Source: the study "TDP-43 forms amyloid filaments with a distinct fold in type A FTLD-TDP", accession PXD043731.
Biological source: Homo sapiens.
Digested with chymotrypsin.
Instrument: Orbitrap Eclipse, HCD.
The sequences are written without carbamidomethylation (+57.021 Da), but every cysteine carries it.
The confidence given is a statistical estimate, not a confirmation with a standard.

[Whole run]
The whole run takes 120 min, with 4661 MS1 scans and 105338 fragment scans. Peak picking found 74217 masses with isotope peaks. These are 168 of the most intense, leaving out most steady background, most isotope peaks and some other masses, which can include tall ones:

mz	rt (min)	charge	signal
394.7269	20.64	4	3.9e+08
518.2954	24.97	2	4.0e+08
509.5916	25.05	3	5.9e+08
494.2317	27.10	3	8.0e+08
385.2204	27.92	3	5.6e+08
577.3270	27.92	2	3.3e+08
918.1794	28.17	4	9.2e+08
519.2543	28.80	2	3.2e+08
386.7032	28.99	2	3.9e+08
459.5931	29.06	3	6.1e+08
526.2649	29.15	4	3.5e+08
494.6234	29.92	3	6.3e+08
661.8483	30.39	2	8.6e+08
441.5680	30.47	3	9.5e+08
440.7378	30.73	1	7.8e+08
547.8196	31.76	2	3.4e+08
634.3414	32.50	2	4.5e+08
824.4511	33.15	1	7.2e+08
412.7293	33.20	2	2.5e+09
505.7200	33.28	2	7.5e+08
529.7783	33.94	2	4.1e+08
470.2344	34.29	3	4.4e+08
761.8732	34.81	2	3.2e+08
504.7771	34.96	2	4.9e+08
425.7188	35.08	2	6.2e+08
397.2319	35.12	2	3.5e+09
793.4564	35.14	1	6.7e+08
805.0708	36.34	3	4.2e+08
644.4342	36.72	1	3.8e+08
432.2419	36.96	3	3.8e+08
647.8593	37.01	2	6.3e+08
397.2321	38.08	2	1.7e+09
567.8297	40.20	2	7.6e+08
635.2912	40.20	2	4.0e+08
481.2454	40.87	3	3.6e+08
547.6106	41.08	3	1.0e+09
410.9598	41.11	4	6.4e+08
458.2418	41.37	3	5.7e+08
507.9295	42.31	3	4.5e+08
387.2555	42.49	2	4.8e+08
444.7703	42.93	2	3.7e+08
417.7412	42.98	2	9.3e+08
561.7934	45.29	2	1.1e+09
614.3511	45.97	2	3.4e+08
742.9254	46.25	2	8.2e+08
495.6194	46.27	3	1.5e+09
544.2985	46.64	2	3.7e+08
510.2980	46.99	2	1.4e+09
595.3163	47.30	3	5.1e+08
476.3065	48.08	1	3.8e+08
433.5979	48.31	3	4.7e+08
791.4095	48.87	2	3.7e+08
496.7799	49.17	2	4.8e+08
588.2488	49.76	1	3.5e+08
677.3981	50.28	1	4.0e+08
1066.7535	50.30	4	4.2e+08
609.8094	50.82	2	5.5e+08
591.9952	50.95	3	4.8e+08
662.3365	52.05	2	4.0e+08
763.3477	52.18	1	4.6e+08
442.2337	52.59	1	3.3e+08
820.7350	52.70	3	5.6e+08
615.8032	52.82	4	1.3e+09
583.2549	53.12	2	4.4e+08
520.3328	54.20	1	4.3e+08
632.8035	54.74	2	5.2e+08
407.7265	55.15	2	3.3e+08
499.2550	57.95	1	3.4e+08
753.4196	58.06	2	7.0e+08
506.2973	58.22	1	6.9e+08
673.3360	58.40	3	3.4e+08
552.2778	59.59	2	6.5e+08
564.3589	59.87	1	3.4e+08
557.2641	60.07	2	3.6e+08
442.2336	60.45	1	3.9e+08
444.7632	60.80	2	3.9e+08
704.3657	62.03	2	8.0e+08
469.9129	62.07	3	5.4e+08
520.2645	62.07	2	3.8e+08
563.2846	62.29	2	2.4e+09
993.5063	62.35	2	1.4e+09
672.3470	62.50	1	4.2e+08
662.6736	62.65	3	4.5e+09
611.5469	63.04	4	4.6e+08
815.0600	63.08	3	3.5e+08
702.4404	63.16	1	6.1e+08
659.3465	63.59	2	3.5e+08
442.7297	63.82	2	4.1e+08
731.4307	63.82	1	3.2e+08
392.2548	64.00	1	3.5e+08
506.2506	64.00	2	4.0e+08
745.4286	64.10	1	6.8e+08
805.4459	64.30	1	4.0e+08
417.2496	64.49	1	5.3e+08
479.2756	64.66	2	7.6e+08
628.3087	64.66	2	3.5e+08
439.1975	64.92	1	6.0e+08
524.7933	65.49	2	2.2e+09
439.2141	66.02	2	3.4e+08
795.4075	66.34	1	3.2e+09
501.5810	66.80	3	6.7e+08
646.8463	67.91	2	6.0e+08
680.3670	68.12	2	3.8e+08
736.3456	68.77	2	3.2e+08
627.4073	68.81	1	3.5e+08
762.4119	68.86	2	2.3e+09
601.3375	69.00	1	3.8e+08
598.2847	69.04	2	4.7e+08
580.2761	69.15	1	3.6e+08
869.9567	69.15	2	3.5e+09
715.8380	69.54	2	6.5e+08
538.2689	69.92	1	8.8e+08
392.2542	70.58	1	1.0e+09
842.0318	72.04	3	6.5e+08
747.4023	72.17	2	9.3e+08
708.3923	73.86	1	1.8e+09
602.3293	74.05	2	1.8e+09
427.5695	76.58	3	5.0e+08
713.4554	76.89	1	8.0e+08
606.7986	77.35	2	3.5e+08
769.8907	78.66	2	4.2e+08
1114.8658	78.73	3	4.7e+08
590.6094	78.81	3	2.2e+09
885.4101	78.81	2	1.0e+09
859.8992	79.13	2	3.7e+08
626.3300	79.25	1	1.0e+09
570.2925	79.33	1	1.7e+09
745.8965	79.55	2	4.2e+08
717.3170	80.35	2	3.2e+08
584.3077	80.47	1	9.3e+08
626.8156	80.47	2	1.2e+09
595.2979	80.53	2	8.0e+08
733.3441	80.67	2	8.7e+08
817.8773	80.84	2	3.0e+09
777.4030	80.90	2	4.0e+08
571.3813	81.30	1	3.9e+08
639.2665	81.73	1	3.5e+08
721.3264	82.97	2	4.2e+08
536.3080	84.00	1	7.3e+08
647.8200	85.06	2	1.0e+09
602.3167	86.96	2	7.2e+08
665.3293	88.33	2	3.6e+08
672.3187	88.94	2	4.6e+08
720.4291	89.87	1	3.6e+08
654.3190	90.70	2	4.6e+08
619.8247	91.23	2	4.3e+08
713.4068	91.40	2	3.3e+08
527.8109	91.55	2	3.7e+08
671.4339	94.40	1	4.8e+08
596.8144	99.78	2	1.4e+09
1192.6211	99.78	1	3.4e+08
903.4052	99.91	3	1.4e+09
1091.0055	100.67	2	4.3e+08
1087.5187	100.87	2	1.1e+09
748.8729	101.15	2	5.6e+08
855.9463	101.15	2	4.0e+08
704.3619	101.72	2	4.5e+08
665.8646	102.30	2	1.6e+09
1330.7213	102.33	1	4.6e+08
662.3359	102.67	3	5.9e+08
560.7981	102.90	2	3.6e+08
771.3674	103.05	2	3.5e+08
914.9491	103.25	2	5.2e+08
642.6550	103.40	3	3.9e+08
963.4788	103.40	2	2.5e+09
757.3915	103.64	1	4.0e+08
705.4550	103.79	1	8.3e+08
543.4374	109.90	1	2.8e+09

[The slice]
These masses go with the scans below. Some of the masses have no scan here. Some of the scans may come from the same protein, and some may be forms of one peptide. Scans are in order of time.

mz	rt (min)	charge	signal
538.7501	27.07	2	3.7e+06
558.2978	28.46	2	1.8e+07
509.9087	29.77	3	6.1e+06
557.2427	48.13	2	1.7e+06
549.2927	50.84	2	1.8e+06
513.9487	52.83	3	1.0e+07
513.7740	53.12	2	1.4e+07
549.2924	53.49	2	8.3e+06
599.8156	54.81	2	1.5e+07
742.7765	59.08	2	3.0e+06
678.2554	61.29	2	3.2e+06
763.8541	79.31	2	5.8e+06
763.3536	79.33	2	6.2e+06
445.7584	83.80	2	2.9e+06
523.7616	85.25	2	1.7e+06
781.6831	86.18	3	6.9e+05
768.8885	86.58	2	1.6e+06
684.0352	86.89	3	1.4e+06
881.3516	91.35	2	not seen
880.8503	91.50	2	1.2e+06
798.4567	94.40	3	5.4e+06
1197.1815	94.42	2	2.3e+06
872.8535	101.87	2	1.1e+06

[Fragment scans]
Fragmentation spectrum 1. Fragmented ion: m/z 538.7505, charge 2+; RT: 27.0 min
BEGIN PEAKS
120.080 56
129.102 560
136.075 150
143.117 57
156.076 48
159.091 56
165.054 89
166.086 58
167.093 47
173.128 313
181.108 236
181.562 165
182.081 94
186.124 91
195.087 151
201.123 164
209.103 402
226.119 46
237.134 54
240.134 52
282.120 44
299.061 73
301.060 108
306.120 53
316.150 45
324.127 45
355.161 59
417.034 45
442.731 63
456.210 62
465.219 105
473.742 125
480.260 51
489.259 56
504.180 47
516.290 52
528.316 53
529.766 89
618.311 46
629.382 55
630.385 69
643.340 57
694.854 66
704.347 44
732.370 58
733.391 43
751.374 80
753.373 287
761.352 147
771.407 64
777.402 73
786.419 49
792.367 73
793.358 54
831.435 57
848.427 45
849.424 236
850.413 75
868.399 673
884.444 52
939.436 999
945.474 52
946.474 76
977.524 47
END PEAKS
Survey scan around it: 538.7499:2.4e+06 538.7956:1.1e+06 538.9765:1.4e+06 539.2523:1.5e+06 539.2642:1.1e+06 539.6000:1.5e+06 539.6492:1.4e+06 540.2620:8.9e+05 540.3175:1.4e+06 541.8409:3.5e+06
Proposed sequence: HADCIRGTF
Confidence in the match: 0.99
Protein: Glutathione S-transferase theta-2B (GSTT2B, P0CG30) (or a close relative)
Fragment ions: imm F 120.080, y(1) 166.086, a(2) 181.108, b(2) 209.103, b(3)-H2O 306.120, b(3) 324.127, b(8)^2 456.210, y(4) 480.260, y(6) 753.373, b(7)-H2O 792.367, y(7) 868.399, y(8) 939.436

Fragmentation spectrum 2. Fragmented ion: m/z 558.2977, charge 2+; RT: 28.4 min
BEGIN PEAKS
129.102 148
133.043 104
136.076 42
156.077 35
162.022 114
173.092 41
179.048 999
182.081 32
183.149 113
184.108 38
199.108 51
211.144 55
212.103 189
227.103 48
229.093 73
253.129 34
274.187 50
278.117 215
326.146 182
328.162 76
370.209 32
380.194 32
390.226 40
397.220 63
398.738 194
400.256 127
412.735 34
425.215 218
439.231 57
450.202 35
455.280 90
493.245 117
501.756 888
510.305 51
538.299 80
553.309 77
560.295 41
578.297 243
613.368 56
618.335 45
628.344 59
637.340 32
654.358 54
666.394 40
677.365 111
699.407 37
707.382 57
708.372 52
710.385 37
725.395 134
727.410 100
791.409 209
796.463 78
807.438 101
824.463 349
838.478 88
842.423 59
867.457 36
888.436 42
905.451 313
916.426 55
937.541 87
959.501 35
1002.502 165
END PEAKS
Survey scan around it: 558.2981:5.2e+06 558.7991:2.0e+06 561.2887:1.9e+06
Proposed sequence: IPNNVKTAVC
Confidence in the match: 0.50
Runners-up: LPNNVKTAVC, probability 0.50
These differ only by I and L, which have the same mass.
Protein: Tubulin beta-4B chain (TUBB4B, P68371) (or a close relative)
Fragment ions (first sequence): imm C(cam) 133.043, int(TA) 173.092, y(1) 179.048, a(2) 183.149, int(PN-CO) 184.108, b(2) 211.144, int(PN) 212.103, int(NN) 229.093, y(2) 278.117, int(PNN) 326.146, int(NNV) 328.162, int(VKTA) 400.256, int(PNNV) 425.215, b(4) 439.231, y(4) 450.202, y(9)-NH3^2 493.245, y(9)^2 501.756, a(5) 510.305, b(5) 538.299, int(PNNVK) 553.309, y(5) 578.297, int(PNNVKT) 654.358, b(6) 666.394, y(6) 677.365, y(7) 791.409, b(8) 838.478, y(8) 905.451, b(9) 937.541, y(9) 1002.502

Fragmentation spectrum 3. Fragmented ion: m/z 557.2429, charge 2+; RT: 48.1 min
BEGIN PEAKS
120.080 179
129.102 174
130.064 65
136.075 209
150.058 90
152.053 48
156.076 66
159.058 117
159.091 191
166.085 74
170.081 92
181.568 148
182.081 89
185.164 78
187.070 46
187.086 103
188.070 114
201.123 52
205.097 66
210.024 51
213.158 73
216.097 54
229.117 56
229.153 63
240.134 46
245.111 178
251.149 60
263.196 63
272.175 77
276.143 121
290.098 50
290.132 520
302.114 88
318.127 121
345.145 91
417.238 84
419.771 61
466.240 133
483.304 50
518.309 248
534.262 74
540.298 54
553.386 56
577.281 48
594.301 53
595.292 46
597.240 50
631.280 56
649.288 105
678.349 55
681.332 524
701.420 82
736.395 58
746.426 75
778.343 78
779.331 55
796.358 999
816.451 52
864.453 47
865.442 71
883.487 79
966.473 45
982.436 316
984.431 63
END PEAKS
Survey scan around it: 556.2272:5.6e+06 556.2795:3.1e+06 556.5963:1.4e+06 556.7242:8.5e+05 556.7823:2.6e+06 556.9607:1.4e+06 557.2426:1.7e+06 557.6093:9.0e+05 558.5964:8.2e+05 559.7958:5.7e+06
Proposed sequence: MWDSQSGRF
Confidence in the match: 0.99
Protein: mRNA turnover protein 4 homolog (MRTO4, Q9UKD2)
Fragment ions: imm F 120.080, imm W 159.091, y(1) 166.085, int(SQ) 216.097, a(2) 290.132, int(WD) 302.114, b(2) 318.127, y(4) 466.240, y(5) 594.301, y(6) 681.332, y(7)-H2O 778.343, y(7)-NH3 779.331, y(7) 796.358, y(8) 982.436

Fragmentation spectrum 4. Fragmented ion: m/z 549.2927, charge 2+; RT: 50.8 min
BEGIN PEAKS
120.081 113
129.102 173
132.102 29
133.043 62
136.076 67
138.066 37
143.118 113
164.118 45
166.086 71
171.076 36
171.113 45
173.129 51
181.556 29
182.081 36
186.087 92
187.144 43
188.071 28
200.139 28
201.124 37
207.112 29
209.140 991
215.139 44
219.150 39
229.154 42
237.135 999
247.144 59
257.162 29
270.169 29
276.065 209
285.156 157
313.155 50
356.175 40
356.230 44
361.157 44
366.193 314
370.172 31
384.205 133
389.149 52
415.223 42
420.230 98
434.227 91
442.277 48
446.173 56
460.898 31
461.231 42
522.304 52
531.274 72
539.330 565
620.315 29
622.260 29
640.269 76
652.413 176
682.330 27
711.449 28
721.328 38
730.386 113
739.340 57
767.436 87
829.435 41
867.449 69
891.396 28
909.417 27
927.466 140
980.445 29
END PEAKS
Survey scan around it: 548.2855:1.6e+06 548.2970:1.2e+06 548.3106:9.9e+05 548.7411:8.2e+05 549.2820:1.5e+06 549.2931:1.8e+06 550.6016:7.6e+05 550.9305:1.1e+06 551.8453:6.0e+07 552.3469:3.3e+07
Proposed sequence: AVCDIPPRGL
Confidence in the match: 0.99
Protein: Tubulin beta-4B chain (TUBB4B, P68371) (or a close relative)
Fragment ions: y(1) 132.102, imm C(cam) 133.043, a(2) 143.118, b(2) 171.113, y(5)^2 270.169, int(CDI) 389.149, y(4) 442.277, b(4) 446.173, y(5)-NH3 522.304, y(5) 539.330, y(6) 652.413, y(7) 767.436, y(8) 927.466

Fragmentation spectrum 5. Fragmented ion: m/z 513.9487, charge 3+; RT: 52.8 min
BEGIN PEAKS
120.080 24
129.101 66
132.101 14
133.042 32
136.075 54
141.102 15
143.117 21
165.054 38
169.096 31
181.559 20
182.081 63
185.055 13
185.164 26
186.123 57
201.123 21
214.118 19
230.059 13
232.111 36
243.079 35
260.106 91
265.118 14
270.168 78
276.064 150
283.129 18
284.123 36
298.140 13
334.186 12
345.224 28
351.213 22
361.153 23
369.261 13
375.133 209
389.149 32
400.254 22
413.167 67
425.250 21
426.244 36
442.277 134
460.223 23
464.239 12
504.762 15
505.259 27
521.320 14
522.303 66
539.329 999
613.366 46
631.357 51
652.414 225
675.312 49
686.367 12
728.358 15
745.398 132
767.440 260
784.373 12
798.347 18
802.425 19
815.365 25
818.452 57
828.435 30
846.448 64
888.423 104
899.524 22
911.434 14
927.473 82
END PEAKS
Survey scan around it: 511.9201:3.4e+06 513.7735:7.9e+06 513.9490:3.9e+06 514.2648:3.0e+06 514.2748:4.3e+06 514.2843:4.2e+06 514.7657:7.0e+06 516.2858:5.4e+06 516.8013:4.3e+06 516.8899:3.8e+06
Against scan 4, the neutral mass is about 442.25 Da heavier. Shared peaks include scan 4's y(1), y(4), y(5), y(5)^2, y(6), y(7) and y(8). Moved by the same mass: scan 4's b(2) to 613.366 (b(6) here), b(4) to 888.423 (b(8) here).
Proposed sequence: NVKTAVCDIPPRGL
Confidence in the match: 0.99
Protein: Tubulin beta-4B chain (TUBB4B, P68371) (or a close relative)
Fragment ions: y(1) 132.101, imm C(cam) 133.042, a(2) 186.123, b(2) 214.118, int(VC-CO) 232.111, int(VC) 260.106, y(5)^2 270.168, int(CD) 276.064, y(3) 345.224, int(PPR) 351.213, int(VCD) 375.133, int(CDI) 389.149, int(VKTA) 400.254, b(4)-H2O 425.250, y(4) 442.277, y(8)^2 464.239, y(9)-H2O^2 504.762, y(9)-NH3^2 505.259, y(5)-NH3 522.303, y(5) 539.329, b(6) 613.366, y(6) 652.414, y(7) 767.440, b(8) 888.423, y(8) 927.473

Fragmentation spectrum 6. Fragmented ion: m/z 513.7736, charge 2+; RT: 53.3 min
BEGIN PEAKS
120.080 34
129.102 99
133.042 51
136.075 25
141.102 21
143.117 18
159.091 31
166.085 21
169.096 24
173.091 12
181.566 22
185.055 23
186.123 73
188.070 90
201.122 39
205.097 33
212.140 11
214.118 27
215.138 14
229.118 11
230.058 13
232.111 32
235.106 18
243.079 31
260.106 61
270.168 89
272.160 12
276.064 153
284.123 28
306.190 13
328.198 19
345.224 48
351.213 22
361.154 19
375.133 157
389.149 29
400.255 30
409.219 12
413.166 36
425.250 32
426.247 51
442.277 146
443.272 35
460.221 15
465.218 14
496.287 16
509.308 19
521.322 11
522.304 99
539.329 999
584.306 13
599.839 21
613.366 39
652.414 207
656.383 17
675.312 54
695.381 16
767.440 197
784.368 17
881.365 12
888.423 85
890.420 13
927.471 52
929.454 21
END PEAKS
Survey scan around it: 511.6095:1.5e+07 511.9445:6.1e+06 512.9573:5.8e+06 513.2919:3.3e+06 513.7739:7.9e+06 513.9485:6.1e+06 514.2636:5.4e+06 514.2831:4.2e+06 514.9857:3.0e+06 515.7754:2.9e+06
Relative to scan 4, the neutral mass is about 71.04 Da lighter. The peaks in common include scan 4's y(4), y(5), y(5)^2, y(6), y(7) and y(8). Shifted by that mass: that scan's b(4) to 375.133 (b(3) here).
Proposed sequence: VCDIPPRGL
Confidence in the match: 0.99
Protein: Tubulin beta-4B chain (TUBB4B, P68371) (or a close relative)
Fragment ions: imm C(cam) 133.042, int(DI-CO) 201.122, int(DI) 229.118, a(2) 232.111, b(2) 260.106, y(5)^2 270.168, int(CD) 276.064, y(3)-NH3 328.198, y(3) 345.224, int(PPR) 351.213, b(3) 375.133, int(CDI) 389.149, y(4)-NH3 425.250, y(4) 442.277, y(5)-NH3 522.304, y(5) 539.329, y(6) 652.414, y(7) 767.440, y(8) 927.471

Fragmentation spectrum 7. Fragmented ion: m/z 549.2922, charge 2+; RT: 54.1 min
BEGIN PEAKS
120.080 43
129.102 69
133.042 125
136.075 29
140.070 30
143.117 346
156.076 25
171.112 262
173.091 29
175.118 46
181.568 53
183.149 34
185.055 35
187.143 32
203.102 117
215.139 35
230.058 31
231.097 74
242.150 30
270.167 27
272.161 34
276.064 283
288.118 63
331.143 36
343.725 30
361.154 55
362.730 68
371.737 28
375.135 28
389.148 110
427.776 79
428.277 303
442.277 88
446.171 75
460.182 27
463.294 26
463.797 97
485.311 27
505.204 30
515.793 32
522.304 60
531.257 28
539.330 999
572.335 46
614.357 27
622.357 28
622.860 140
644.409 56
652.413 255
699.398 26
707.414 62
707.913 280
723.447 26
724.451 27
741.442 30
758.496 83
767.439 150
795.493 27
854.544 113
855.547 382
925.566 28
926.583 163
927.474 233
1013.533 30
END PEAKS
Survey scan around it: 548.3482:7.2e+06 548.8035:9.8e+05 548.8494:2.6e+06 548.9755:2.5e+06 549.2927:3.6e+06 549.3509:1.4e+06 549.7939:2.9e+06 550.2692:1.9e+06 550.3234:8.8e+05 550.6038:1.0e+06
Same precursor as scan 4, but 3 min later. Shared peaks include that scan's b(2), b(4), y(4), y(5), y(5)^2, y(6), y(7) and y(8).
Proposed sequence: AVCDIPPRGL
Confidence in the match: 0.99
Protein: Tubulin beta-4B chain (TUBB4B, P68371) (or a close relative)
Fragment ions: imm C(cam) 133.042, a(2) 143.117, b(2) 171.112, y(5)^2 270.167, int(CD) 276.064, b(3) 331.143, int(VCD) 375.135, int(CDI) 389.148, y(4) 442.277, b(4) 446.171, y(5)-NH3 522.304, y(5) 539.330, y(6) 652.413, y(7) 767.439, y(8) 927.474

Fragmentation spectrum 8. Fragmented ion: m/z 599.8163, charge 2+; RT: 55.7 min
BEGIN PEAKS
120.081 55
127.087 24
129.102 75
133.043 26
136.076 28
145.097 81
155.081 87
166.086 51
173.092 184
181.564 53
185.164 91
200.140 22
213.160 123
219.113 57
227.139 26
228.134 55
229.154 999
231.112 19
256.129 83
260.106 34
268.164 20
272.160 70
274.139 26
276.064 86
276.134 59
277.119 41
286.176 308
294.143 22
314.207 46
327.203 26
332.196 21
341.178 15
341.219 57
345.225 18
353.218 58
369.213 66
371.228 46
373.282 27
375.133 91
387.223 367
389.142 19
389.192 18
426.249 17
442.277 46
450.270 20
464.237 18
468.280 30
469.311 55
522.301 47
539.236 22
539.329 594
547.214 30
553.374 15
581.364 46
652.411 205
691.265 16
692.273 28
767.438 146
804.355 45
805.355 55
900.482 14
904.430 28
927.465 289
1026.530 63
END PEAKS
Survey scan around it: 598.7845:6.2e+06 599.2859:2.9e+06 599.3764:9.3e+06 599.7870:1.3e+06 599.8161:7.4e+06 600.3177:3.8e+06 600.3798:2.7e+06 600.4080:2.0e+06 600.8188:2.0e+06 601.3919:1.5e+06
Against scan 4, the neutral mass is about 101.05 Da heavier. Recurring here: that scan's y(4), y(5), y(6), y(7) and y(8). Moved by the same mass: scan 4's b(2) to 272.160 (b(3) here), b(4) to 547.214 (b(5) here).
Proposed sequence: TAVCDIPPRGL
Confidence in the match: 0.99
Protein: Tubulin beta-4B chain (TUBB4B, P68371) (or a close relative)
Fragment ions: imm C(cam) 133.043, a(2) 145.097, b(2)-H2O 155.081, b(2) 173.092, b(3) 272.160, y(3) 345.225, int(VCD) 375.133, y(4) 442.277, y(8)^2 464.237, y(5)-NH3 522.301, y(5) 539.329, b(5) 547.214, y(6) 652.411, y(7) 767.438, y(8) 927.465, y(9) 1026.530

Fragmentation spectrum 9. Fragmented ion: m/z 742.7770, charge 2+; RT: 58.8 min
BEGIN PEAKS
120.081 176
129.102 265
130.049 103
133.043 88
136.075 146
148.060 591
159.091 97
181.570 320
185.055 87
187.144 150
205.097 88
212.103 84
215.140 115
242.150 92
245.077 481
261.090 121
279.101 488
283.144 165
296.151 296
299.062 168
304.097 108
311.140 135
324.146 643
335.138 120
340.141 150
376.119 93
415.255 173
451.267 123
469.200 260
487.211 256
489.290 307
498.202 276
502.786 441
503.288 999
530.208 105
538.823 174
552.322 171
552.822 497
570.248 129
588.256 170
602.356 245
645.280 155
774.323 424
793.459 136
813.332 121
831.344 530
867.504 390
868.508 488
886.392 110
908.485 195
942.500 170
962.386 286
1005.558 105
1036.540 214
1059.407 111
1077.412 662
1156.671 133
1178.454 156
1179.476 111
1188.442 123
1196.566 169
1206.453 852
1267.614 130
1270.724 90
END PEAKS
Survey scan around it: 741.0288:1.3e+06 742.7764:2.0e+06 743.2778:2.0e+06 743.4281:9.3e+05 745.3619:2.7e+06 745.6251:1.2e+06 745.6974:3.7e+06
Proposed sequence: HWYTGEGMDEME
Confidence in the match: 0.99
Protein: Tubulin beta-4B chain (TUBB4B, P68371) (or a close relative)
Fragment ions: y(1)-H2O 130.049, imm Y 136.075, y(1) 148.060, imm W 159.091, int(DE) 245.077, y(2)-H2O 261.090, y(2) 279.101, a(2) 296.151, int(GMD) 304.097, b(2) 324.146, int(MDE) 376.119, b(3)-H2O 469.200, b(3) 487.211, b(9)-H2O^2 530.208, b(4)-H2O 570.248, b(4) 588.256, b(5) 645.280, b(6) 774.323, b(7)-H2O 813.332, b(7) 831.344, b(8) 962.386, b(9)-H2O 1059.407, b(9) 1077.412, a(10) 1178.454, b(10)-H2O 1188.442, b(10) 1206.453

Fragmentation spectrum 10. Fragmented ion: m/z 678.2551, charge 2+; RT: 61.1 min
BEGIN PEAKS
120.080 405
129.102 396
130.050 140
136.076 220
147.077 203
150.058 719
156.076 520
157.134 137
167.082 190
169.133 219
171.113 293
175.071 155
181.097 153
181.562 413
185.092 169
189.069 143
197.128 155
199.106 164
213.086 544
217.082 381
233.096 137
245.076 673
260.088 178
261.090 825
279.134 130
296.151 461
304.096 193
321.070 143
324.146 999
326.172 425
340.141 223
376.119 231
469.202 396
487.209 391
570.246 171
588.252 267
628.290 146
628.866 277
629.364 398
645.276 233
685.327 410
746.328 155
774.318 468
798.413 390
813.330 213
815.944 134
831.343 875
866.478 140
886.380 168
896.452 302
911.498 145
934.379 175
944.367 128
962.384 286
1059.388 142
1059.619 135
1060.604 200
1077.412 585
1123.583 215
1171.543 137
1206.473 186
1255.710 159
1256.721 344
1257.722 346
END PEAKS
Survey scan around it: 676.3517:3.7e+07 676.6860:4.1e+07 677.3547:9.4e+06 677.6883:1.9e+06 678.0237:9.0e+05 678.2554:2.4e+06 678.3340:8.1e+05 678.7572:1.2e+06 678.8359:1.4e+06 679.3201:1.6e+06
Compared with scan 9, the neutral mass is about 129.04 Da lighter. Shared peaks include that scan's b(2), b(3), b(4), b(5), b(6), b(7), b(8) and b(9). Shifted by that mass: scan 9's y(2) to 150.058 (y(1) here).
Proposed sequence: HWYTGEGMDEM
Confidence in the match: 0.99
Protein: Tubulin beta-4B chain (TUBB4B, P68371) (or a close relative)
Fragment ions: imm Y 136.076, y(1) 150.058, int(GM) 189.069, int(DE-CO) 217.082, int(DE) 245.076, y(2)-H2O 261.090, a(2) 296.151, int(GMD) 304.096, b(2) 324.146, y(3)-H2O 376.119, b(3)-H2O 469.202, b(3) 487.209, b(4)-H2O 570.246, b(4) 588.252, b(5) 645.276, a(6) 746.328, b(6) 774.318, b(7)-H2O 813.330, b(7) 831.343, b(8)-H2O 944.367, b(8) 962.384, b(9)-H2O 1059.388, b(9) 1077.412

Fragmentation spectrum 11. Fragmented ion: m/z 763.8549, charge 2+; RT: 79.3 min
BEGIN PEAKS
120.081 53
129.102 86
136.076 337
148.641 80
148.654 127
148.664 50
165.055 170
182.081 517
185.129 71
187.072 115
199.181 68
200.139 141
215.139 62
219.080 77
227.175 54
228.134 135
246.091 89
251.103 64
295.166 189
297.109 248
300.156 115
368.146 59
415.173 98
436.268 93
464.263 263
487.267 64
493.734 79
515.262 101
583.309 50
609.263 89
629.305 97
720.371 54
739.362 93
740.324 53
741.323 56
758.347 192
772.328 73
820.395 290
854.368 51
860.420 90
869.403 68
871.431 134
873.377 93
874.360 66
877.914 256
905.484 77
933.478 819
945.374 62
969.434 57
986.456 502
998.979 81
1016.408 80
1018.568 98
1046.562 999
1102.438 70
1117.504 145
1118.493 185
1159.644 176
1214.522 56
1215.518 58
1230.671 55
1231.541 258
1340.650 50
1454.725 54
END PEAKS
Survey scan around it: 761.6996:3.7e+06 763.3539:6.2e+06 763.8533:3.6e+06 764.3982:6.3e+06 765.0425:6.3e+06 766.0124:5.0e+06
Proposed sequence: ITYHNELDMNLY with an M+1 precursor
Confidence in the match: 0.99
Protein: Lysine--tRNA ligase (KARS1, Q15046)
Fragment ions: imm Y 136.076, y(1) 182.081, b(2) 215.139, y(2) 295.166, int(YHN) 415.173, a(4) 487.267, b(8)^2 493.734, b(4) 515.262, b(5) 629.305, b(6)-NH3 741.323, b(6) 758.347, b(7) 871.431, b(8)-NH3 969.434, b(8) 986.456, b(9) 1117.504, b(10)-NH3 1214.522, b(10)-NH3+i 1215.518, b(10) 1231.541

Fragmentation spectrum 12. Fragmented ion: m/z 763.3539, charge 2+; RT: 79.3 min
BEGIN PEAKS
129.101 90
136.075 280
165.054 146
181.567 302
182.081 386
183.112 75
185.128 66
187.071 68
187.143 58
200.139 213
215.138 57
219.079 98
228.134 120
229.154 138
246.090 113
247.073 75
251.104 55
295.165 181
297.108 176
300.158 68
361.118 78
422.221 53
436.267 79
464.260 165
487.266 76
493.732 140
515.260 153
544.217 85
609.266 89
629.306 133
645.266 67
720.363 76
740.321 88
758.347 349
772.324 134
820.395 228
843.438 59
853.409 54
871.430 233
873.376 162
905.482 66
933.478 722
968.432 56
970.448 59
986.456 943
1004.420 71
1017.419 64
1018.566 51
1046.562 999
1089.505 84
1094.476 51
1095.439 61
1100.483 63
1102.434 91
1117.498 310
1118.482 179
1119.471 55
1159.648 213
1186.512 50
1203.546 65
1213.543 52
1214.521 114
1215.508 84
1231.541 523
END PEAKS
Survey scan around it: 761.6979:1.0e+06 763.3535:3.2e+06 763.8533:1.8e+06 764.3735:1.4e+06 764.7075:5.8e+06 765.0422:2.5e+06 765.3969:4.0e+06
Proposed sequence: ITYHNELDMNLY
Confidence in the match: 0.99
Protein: Lysine--tRNA ligase (KARS1, Q15046)
Fragment ions: imm Y 136.075, y(1) 182.081, a(2) 187.143, b(2) 215.138, y(2) 295.165, int(DMN) 361.118, a(4) 487.266, b(8)^2 493.732, b(4) 515.260, int(YHNE) 544.217, b(5) 629.306, b(6) 758.347, a(7) 843.438, b(7) 871.430, b(8) 986.456, a(9) 1089.505, b(9) 1117.498, a(10) 1203.546, b(10)-NH3 1214.521, b(10) 1231.541

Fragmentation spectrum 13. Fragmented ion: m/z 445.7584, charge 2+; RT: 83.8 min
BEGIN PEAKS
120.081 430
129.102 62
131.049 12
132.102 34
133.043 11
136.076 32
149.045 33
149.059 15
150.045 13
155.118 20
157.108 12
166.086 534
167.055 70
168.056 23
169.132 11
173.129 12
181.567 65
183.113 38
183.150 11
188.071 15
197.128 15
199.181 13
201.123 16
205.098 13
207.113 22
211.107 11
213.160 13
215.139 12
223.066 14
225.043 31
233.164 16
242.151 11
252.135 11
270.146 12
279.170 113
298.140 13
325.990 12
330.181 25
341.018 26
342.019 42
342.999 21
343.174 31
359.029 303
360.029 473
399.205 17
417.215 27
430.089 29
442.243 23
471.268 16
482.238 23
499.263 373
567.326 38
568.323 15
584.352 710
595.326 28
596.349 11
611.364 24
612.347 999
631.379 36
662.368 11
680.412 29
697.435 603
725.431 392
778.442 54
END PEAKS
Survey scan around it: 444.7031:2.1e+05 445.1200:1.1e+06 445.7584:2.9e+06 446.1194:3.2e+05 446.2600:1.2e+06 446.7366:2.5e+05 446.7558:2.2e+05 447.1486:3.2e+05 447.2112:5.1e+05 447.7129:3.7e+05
Proposed sequence: RGEVGLLF
Confidence in the match: 0.85
Runners-up: anything else, probability 0.15
Protein: mRNA turnover protein 4 homolog (MRTO4, Q9UKD2)
Fragment ions: imm F 120.081, y(1) 166.086, y(2) 279.170, b(3) 343.174, b(4) 442.243, a(5) 471.268, b(5)-NH3 482.238, b(5) 499.263, a(6) 584.352, b(6)-NH3 595.326, b(6) 612.347, a(7) 697.435, b(7) 725.431

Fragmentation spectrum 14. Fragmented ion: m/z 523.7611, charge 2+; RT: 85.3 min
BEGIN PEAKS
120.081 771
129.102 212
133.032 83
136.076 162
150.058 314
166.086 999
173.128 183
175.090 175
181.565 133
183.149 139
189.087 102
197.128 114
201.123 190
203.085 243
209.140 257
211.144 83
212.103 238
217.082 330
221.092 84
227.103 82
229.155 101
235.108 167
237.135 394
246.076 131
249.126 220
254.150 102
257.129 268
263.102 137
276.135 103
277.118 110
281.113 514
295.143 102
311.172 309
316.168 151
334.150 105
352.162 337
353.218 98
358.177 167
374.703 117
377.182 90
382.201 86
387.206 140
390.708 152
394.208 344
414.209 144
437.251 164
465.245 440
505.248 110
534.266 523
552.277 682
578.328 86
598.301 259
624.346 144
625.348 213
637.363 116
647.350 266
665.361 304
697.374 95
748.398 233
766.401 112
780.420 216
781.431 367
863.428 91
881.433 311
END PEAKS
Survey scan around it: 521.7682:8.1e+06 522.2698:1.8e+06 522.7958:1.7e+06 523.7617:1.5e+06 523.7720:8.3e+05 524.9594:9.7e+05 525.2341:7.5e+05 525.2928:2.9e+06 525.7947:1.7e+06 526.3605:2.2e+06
Proposed sequence: HVDISLTDF
Confidence in the match: 0.99
Protein: Lysine--tRNA ligase (KARS1, Q15046)
Fragment ions: imm F 120.081, y(1) 166.086, int(IS-CO) 173.128, int(TD-CO) 189.087, int(IS) 201.123, a(2) 209.140, int(TD) 217.082, b(2) 237.135, y(2)-H2O 263.102, y(2) 281.113, b(3)-H2O 334.150, b(3) 352.162, b(7)-H2O^2 374.703, a(4) 437.251, b(4) 465.245, b(5)-H2O 534.266, b(5) 552.277, a(6) 637.363, b(6)-H2O 647.350, b(6) 665.361, b(7)-H2O 748.398, b(8)-H2O 863.428, b(8) 881.433

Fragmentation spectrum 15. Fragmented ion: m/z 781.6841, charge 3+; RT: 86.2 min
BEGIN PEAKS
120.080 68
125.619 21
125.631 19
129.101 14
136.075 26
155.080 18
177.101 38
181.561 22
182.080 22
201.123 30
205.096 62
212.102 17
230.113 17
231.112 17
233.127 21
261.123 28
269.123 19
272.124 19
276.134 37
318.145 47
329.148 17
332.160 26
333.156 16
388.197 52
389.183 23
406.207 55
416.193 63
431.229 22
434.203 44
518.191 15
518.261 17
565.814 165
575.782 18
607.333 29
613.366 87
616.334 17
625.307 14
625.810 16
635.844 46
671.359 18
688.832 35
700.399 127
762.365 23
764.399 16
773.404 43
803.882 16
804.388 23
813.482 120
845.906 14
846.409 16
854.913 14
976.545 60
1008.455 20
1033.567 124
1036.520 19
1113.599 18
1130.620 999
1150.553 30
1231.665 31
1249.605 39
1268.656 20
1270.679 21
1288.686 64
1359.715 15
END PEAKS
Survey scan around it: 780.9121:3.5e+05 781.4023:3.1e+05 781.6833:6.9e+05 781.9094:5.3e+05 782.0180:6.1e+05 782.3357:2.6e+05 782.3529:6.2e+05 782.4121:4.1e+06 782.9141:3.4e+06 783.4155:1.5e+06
Proposed sequence: RNEGIDLTHNPEFTTCEFY
Confidence in the match: 0.90
Protein: Lysine--tRNA ligase (KARS1, Q15046)
Fragment ions: imm F 120.080, imm Y 136.075, y(1) 182.080, y(2) 329.148, b(10)^2 575.782, b(12)^2 688.832, b(13)^2 762.365, b(14)-H2O^2 803.882, b(14)-H2O^2+i 804.388, b(9) 1036.520, b(10) 1150.553

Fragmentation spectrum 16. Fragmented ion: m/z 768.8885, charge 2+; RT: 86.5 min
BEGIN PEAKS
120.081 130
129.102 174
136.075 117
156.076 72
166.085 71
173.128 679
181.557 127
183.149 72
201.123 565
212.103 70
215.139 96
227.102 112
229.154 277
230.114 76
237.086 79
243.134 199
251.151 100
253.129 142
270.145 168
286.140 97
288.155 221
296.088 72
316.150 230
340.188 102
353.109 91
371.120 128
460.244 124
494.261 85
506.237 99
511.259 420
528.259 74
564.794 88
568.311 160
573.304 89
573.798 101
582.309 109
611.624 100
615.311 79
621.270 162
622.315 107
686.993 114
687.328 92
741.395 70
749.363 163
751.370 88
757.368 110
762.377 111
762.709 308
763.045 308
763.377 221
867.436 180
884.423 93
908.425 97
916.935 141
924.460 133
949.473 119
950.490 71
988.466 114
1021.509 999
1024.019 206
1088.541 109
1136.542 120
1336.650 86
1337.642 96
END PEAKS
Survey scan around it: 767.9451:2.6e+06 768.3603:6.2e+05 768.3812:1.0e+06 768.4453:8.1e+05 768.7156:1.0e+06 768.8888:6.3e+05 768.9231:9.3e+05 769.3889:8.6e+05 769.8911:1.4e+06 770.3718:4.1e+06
Proposed sequence: TVSLDPGPLEQFPH
Confidence in the match: 0.99
Protein: mRNA turnover protein 4 homolog (MRTO4, Q9UKD2)
Fragment ions: imm F 120.081, y(1) 156.076, a(2) 173.128, b(2) 201.123, y(2) 253.129, b(3)-H2O 270.145, b(3) 288.155, int(SLD) 316.150, int(PLE) 340.188, int(PGPLE) 494.261, y(9)^2 511.259, y(4) 528.259, int(PLEQF) 615.311, int(PGPLEQ) 622.315, y(7) 867.436, y(8) 924.460, y(9) 1021.509, y(10) 1136.542, y(12) 1336.650, y(12)+i 1337.642

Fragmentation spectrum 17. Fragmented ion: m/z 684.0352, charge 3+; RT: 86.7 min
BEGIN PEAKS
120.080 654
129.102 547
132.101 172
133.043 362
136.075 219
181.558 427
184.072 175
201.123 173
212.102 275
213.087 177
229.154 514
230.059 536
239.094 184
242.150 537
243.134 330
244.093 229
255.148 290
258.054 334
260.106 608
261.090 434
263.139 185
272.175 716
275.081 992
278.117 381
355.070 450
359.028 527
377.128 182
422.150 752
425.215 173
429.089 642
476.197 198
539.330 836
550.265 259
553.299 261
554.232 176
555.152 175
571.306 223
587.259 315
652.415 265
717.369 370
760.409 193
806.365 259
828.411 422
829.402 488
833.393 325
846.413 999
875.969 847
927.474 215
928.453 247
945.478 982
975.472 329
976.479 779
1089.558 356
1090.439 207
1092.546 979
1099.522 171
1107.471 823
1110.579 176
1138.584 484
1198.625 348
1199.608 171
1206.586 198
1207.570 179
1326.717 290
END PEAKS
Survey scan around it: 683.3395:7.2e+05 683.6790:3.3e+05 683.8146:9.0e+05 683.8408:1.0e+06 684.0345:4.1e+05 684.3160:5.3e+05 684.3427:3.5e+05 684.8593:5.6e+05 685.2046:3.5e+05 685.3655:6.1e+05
Proposed sequence: WIPNNVKTAVCDIPPRGL
Confidence in the match: 0.45
Runners-up: WLPNNVKTAVCDIPPRGL, probability 0.45
These differ only by I and L, which have the same mass.
Protein: Tubulin beta-4B chain (TUBB4B, P68371) (or a close relative)
Fragment ions (first sequence): y(1) 132.101, imm C(cam) 133.043, a(2) 272.175, y(5) 539.330, y(6) 652.415, y(16)^2 875.969, y(8) 927.474, y(11) 1198.625, y(12) 1326.717

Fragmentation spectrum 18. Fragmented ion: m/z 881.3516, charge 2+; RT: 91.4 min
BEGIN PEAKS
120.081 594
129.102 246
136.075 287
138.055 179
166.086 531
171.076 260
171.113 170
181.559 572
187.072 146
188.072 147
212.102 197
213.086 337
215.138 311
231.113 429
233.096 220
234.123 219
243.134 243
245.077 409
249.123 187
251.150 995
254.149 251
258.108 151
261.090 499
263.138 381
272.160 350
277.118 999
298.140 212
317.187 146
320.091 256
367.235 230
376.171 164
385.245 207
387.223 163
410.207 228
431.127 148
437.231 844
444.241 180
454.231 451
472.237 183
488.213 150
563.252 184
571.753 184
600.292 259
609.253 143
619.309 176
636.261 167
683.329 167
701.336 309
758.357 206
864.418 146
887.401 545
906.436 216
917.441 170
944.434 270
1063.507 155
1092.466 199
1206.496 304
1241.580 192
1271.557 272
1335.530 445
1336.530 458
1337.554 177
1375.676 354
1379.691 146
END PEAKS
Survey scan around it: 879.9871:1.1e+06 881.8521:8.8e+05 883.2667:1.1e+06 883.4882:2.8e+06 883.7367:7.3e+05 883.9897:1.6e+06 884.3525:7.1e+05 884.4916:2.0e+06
Proposed sequence: LHWYTGEGM(ox)DEMEF with an M+1 precursor
Confidence in the match: 0.99
Protein: Tubulin beta-4B chain (TUBB4B, P68371) (or a close relative)
Fragment ions: imm F 120.081, imm Y 136.075, y(1) 166.086, b(2) 251.150, y(2)-H2O 277.118, int(GM(ox)D) 320.091, b(3) 437.231, b(4) 600.292, b(5)-H2O 683.329, b(5) 701.336, b(6) 758.357, b(7) 887.401, b(8) 944.434, b(10) 1206.496, b(11) 1335.530, b(11)+i 1336.530

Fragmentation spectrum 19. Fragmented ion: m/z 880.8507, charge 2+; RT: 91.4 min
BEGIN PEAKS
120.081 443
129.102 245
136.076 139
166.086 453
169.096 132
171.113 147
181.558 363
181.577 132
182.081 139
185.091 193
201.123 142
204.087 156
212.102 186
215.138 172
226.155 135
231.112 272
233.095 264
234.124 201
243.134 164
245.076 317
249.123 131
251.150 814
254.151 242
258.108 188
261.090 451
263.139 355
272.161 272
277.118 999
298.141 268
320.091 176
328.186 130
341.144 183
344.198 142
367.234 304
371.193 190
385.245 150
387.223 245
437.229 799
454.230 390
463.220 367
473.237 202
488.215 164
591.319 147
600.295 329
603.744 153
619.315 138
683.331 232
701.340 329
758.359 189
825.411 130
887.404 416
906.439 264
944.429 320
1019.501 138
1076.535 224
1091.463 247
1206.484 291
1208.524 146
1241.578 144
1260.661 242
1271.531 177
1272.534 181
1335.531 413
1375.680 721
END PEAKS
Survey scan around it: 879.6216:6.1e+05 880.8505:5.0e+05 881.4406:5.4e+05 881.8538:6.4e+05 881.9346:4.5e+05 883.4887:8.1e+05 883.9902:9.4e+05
Proposed sequence: LHWYTGEGM(ox)DEMEF
Confidence in the match: 0.99
Protein: Tubulin beta-4B chain (TUBB4B, P68371) (or a close relative)
Fragment ions: imm F 120.081, imm Y 136.076, y(1) 166.086, b(2) 251.150, y(2)-H2O 277.118, int(GM(ox)D) 320.091, b(3) 437.229, b(4) 600.295, b(10)^2 603.744, b(5)-H2O 683.331, b(5) 701.340, b(6) 758.359, b(7) 887.404, b(8) 944.429, b(9) 1091.463, b(10) 1206.484, b(11)-CH4SO 1271.531, b(11)-CH4SO+i 1272.534, b(11) 1335.531

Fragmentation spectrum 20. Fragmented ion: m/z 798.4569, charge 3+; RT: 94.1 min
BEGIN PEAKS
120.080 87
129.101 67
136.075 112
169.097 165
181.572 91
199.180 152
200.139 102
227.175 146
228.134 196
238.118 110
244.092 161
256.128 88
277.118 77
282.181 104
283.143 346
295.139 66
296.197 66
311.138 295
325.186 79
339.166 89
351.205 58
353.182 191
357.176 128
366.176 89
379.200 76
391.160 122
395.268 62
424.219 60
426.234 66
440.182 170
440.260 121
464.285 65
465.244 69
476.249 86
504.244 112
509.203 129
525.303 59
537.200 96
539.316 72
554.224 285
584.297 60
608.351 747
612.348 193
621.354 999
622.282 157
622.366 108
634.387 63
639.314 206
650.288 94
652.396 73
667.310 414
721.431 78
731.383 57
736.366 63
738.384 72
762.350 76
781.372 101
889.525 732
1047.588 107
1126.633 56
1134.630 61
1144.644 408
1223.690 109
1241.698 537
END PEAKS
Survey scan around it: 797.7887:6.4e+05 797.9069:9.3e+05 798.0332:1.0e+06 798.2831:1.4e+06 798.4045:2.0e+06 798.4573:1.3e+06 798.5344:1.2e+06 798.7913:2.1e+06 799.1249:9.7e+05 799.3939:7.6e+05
Proposed sequence: LLSVSVAVGPGTAPPGTPALPAPAPR
Confidence in the match: 0.90
Protein: Apical junction component 1 homolog (AJM1, C9J069)
Fragment ions: int(AP) 169.097, a(2) 199.180, b(2) 227.175, int(AVG) 228.134, int(PGT-H2O) 238.118, int(PGT) 256.128, int(PAL) 282.181, b(3)-H2O 296.197, int(AVGP) 325.186, int(PPGT) 353.182, b(4)-H2O 395.268, int(PGTAP) 424.219, y(4) 440.260, y(6) 608.351, y(13)-H2O^2 612.348, y(13)^2 621.354, b(7)-H2O 652.396, y(7) 721.431, y(9) 889.525, y(11) 1047.588, y(12)-H2O 1126.633, y(12) 1144.644, y(13)-H2O 1223.690, y(13) 1241.698

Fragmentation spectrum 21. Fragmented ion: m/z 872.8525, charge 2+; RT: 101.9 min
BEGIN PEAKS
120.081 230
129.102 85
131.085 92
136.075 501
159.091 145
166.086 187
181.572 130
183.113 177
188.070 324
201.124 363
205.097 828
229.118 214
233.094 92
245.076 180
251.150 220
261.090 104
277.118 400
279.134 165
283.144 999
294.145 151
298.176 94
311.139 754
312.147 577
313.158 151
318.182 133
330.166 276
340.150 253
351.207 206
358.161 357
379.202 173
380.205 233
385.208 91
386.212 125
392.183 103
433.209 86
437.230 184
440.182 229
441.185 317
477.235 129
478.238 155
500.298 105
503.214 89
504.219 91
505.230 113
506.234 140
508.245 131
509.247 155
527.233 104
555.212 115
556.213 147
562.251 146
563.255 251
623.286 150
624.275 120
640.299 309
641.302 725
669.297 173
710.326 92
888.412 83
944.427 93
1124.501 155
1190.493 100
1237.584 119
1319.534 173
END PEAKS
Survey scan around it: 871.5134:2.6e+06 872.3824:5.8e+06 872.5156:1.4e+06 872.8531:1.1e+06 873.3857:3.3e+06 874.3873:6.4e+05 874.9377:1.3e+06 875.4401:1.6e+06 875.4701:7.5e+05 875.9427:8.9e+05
Against scan 19, the neutral mass is about 16.00 Da lighter. The peaks in common include scan 19's b(2), b(3), b(8) and y(1). Moved by the same mass: scan 19's b(10) to 1190.493, b(11) to 1319.534.
Proposed sequence: LHWYTGEGMDEMEF
Confidence in the match: 0.90
Protein: Tubulin beta-4B chain (TUBB4B, P68371) (or a close relative)
Fragment ions: imm F 120.081, imm Y 136.075, imm W 159.091, y(1) 166.086, b(2) 251.150, y(2)-H2O 277.118, b(3) 437.230, y(4) 555.212, b(8) 944.427, b(10) 1190.493, b(11) 1319.534

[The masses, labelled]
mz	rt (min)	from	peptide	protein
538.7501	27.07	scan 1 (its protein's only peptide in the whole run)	HADCIRGTF	GSTT2B (or a close relative) (rests on one peptide)
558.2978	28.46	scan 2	IPNNVKTAVC (I or L uncertain)	TUBB4B (or a close relative)
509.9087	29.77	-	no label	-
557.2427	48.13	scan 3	MWDSQSGRF	MRTO4
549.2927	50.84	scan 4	AVCDIPPRGL	TUBB4B (or a close relative)
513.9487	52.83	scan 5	NVKTAVCDIPPRGL	TUBB4B (or a close relative)
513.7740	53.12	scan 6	VCDIPPRGL	TUBB4B (or a close relative)
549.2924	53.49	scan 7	AVCDIPPRGL	TUBB4B (or a close relative)
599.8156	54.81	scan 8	TAVCDIPPRGL	TUBB4B (or a close relative)
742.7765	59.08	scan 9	HWYTGEGMDEME	TUBB4B (or a close relative)
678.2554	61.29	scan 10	HWYTGEGMDEM	TUBB4B (or a close relative)
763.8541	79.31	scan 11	ITYHNELDMNLY with an M+1 precursor	KARS1
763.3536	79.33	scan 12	ITYHNELDMNLY	KARS1
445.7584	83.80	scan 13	RGEVGLLF	MRTO4
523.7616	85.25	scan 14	HVDISLTDF	KARS1
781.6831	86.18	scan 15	RNEGIDLTHNPEFTTCEFY	KARS1
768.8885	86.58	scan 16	TVSLDPGPLEQFPH	MRTO4
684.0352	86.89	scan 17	WIPNNVKTAVCDIPPRGL (I or L uncertain)	TUBB4B (or a close relative)
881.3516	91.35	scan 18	LHWYTGEGM(ox)DEMEF with an M+1 precursor	TUBB4B (or a close relative)
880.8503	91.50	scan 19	LHWYTGEGM(ox)DEMEF	TUBB4B (or a close relative)
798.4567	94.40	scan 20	LLSVSVAVGPGTAPPGTPALPAPAPR	AJM1
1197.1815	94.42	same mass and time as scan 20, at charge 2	LLSVSVAVGPGTAPPGTPALPAPAPR	AJM1
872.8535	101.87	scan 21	LHWYTGEGMDEMEF	TUBB4B (or a close relative)

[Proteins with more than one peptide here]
- Scans 2, 4, 5, 6, 7, 8, 9, 10, 17, 18, 19 and 21: 9 peptides of Tubulin beta-4B chain (TUBB4B, P68371). These scans cover residues 344-361 and 395-408 of its 445 residues. Each could also come from a close relative.
- Scans 3, 13 and 16: 3 peptides of mRNA turnover protein 4 homolog (MRTO4, Q9UKD2). These scans cover residues 97-104, 134-147 and 207-215 of its 239 residues.
- Scans 11, 12, 14 and 15: 3 peptides of Lysine--tRNA ligase (KARS1, Q15046). These scans cover residues 100-108, 284-295 and 323-341 of its 597 residues.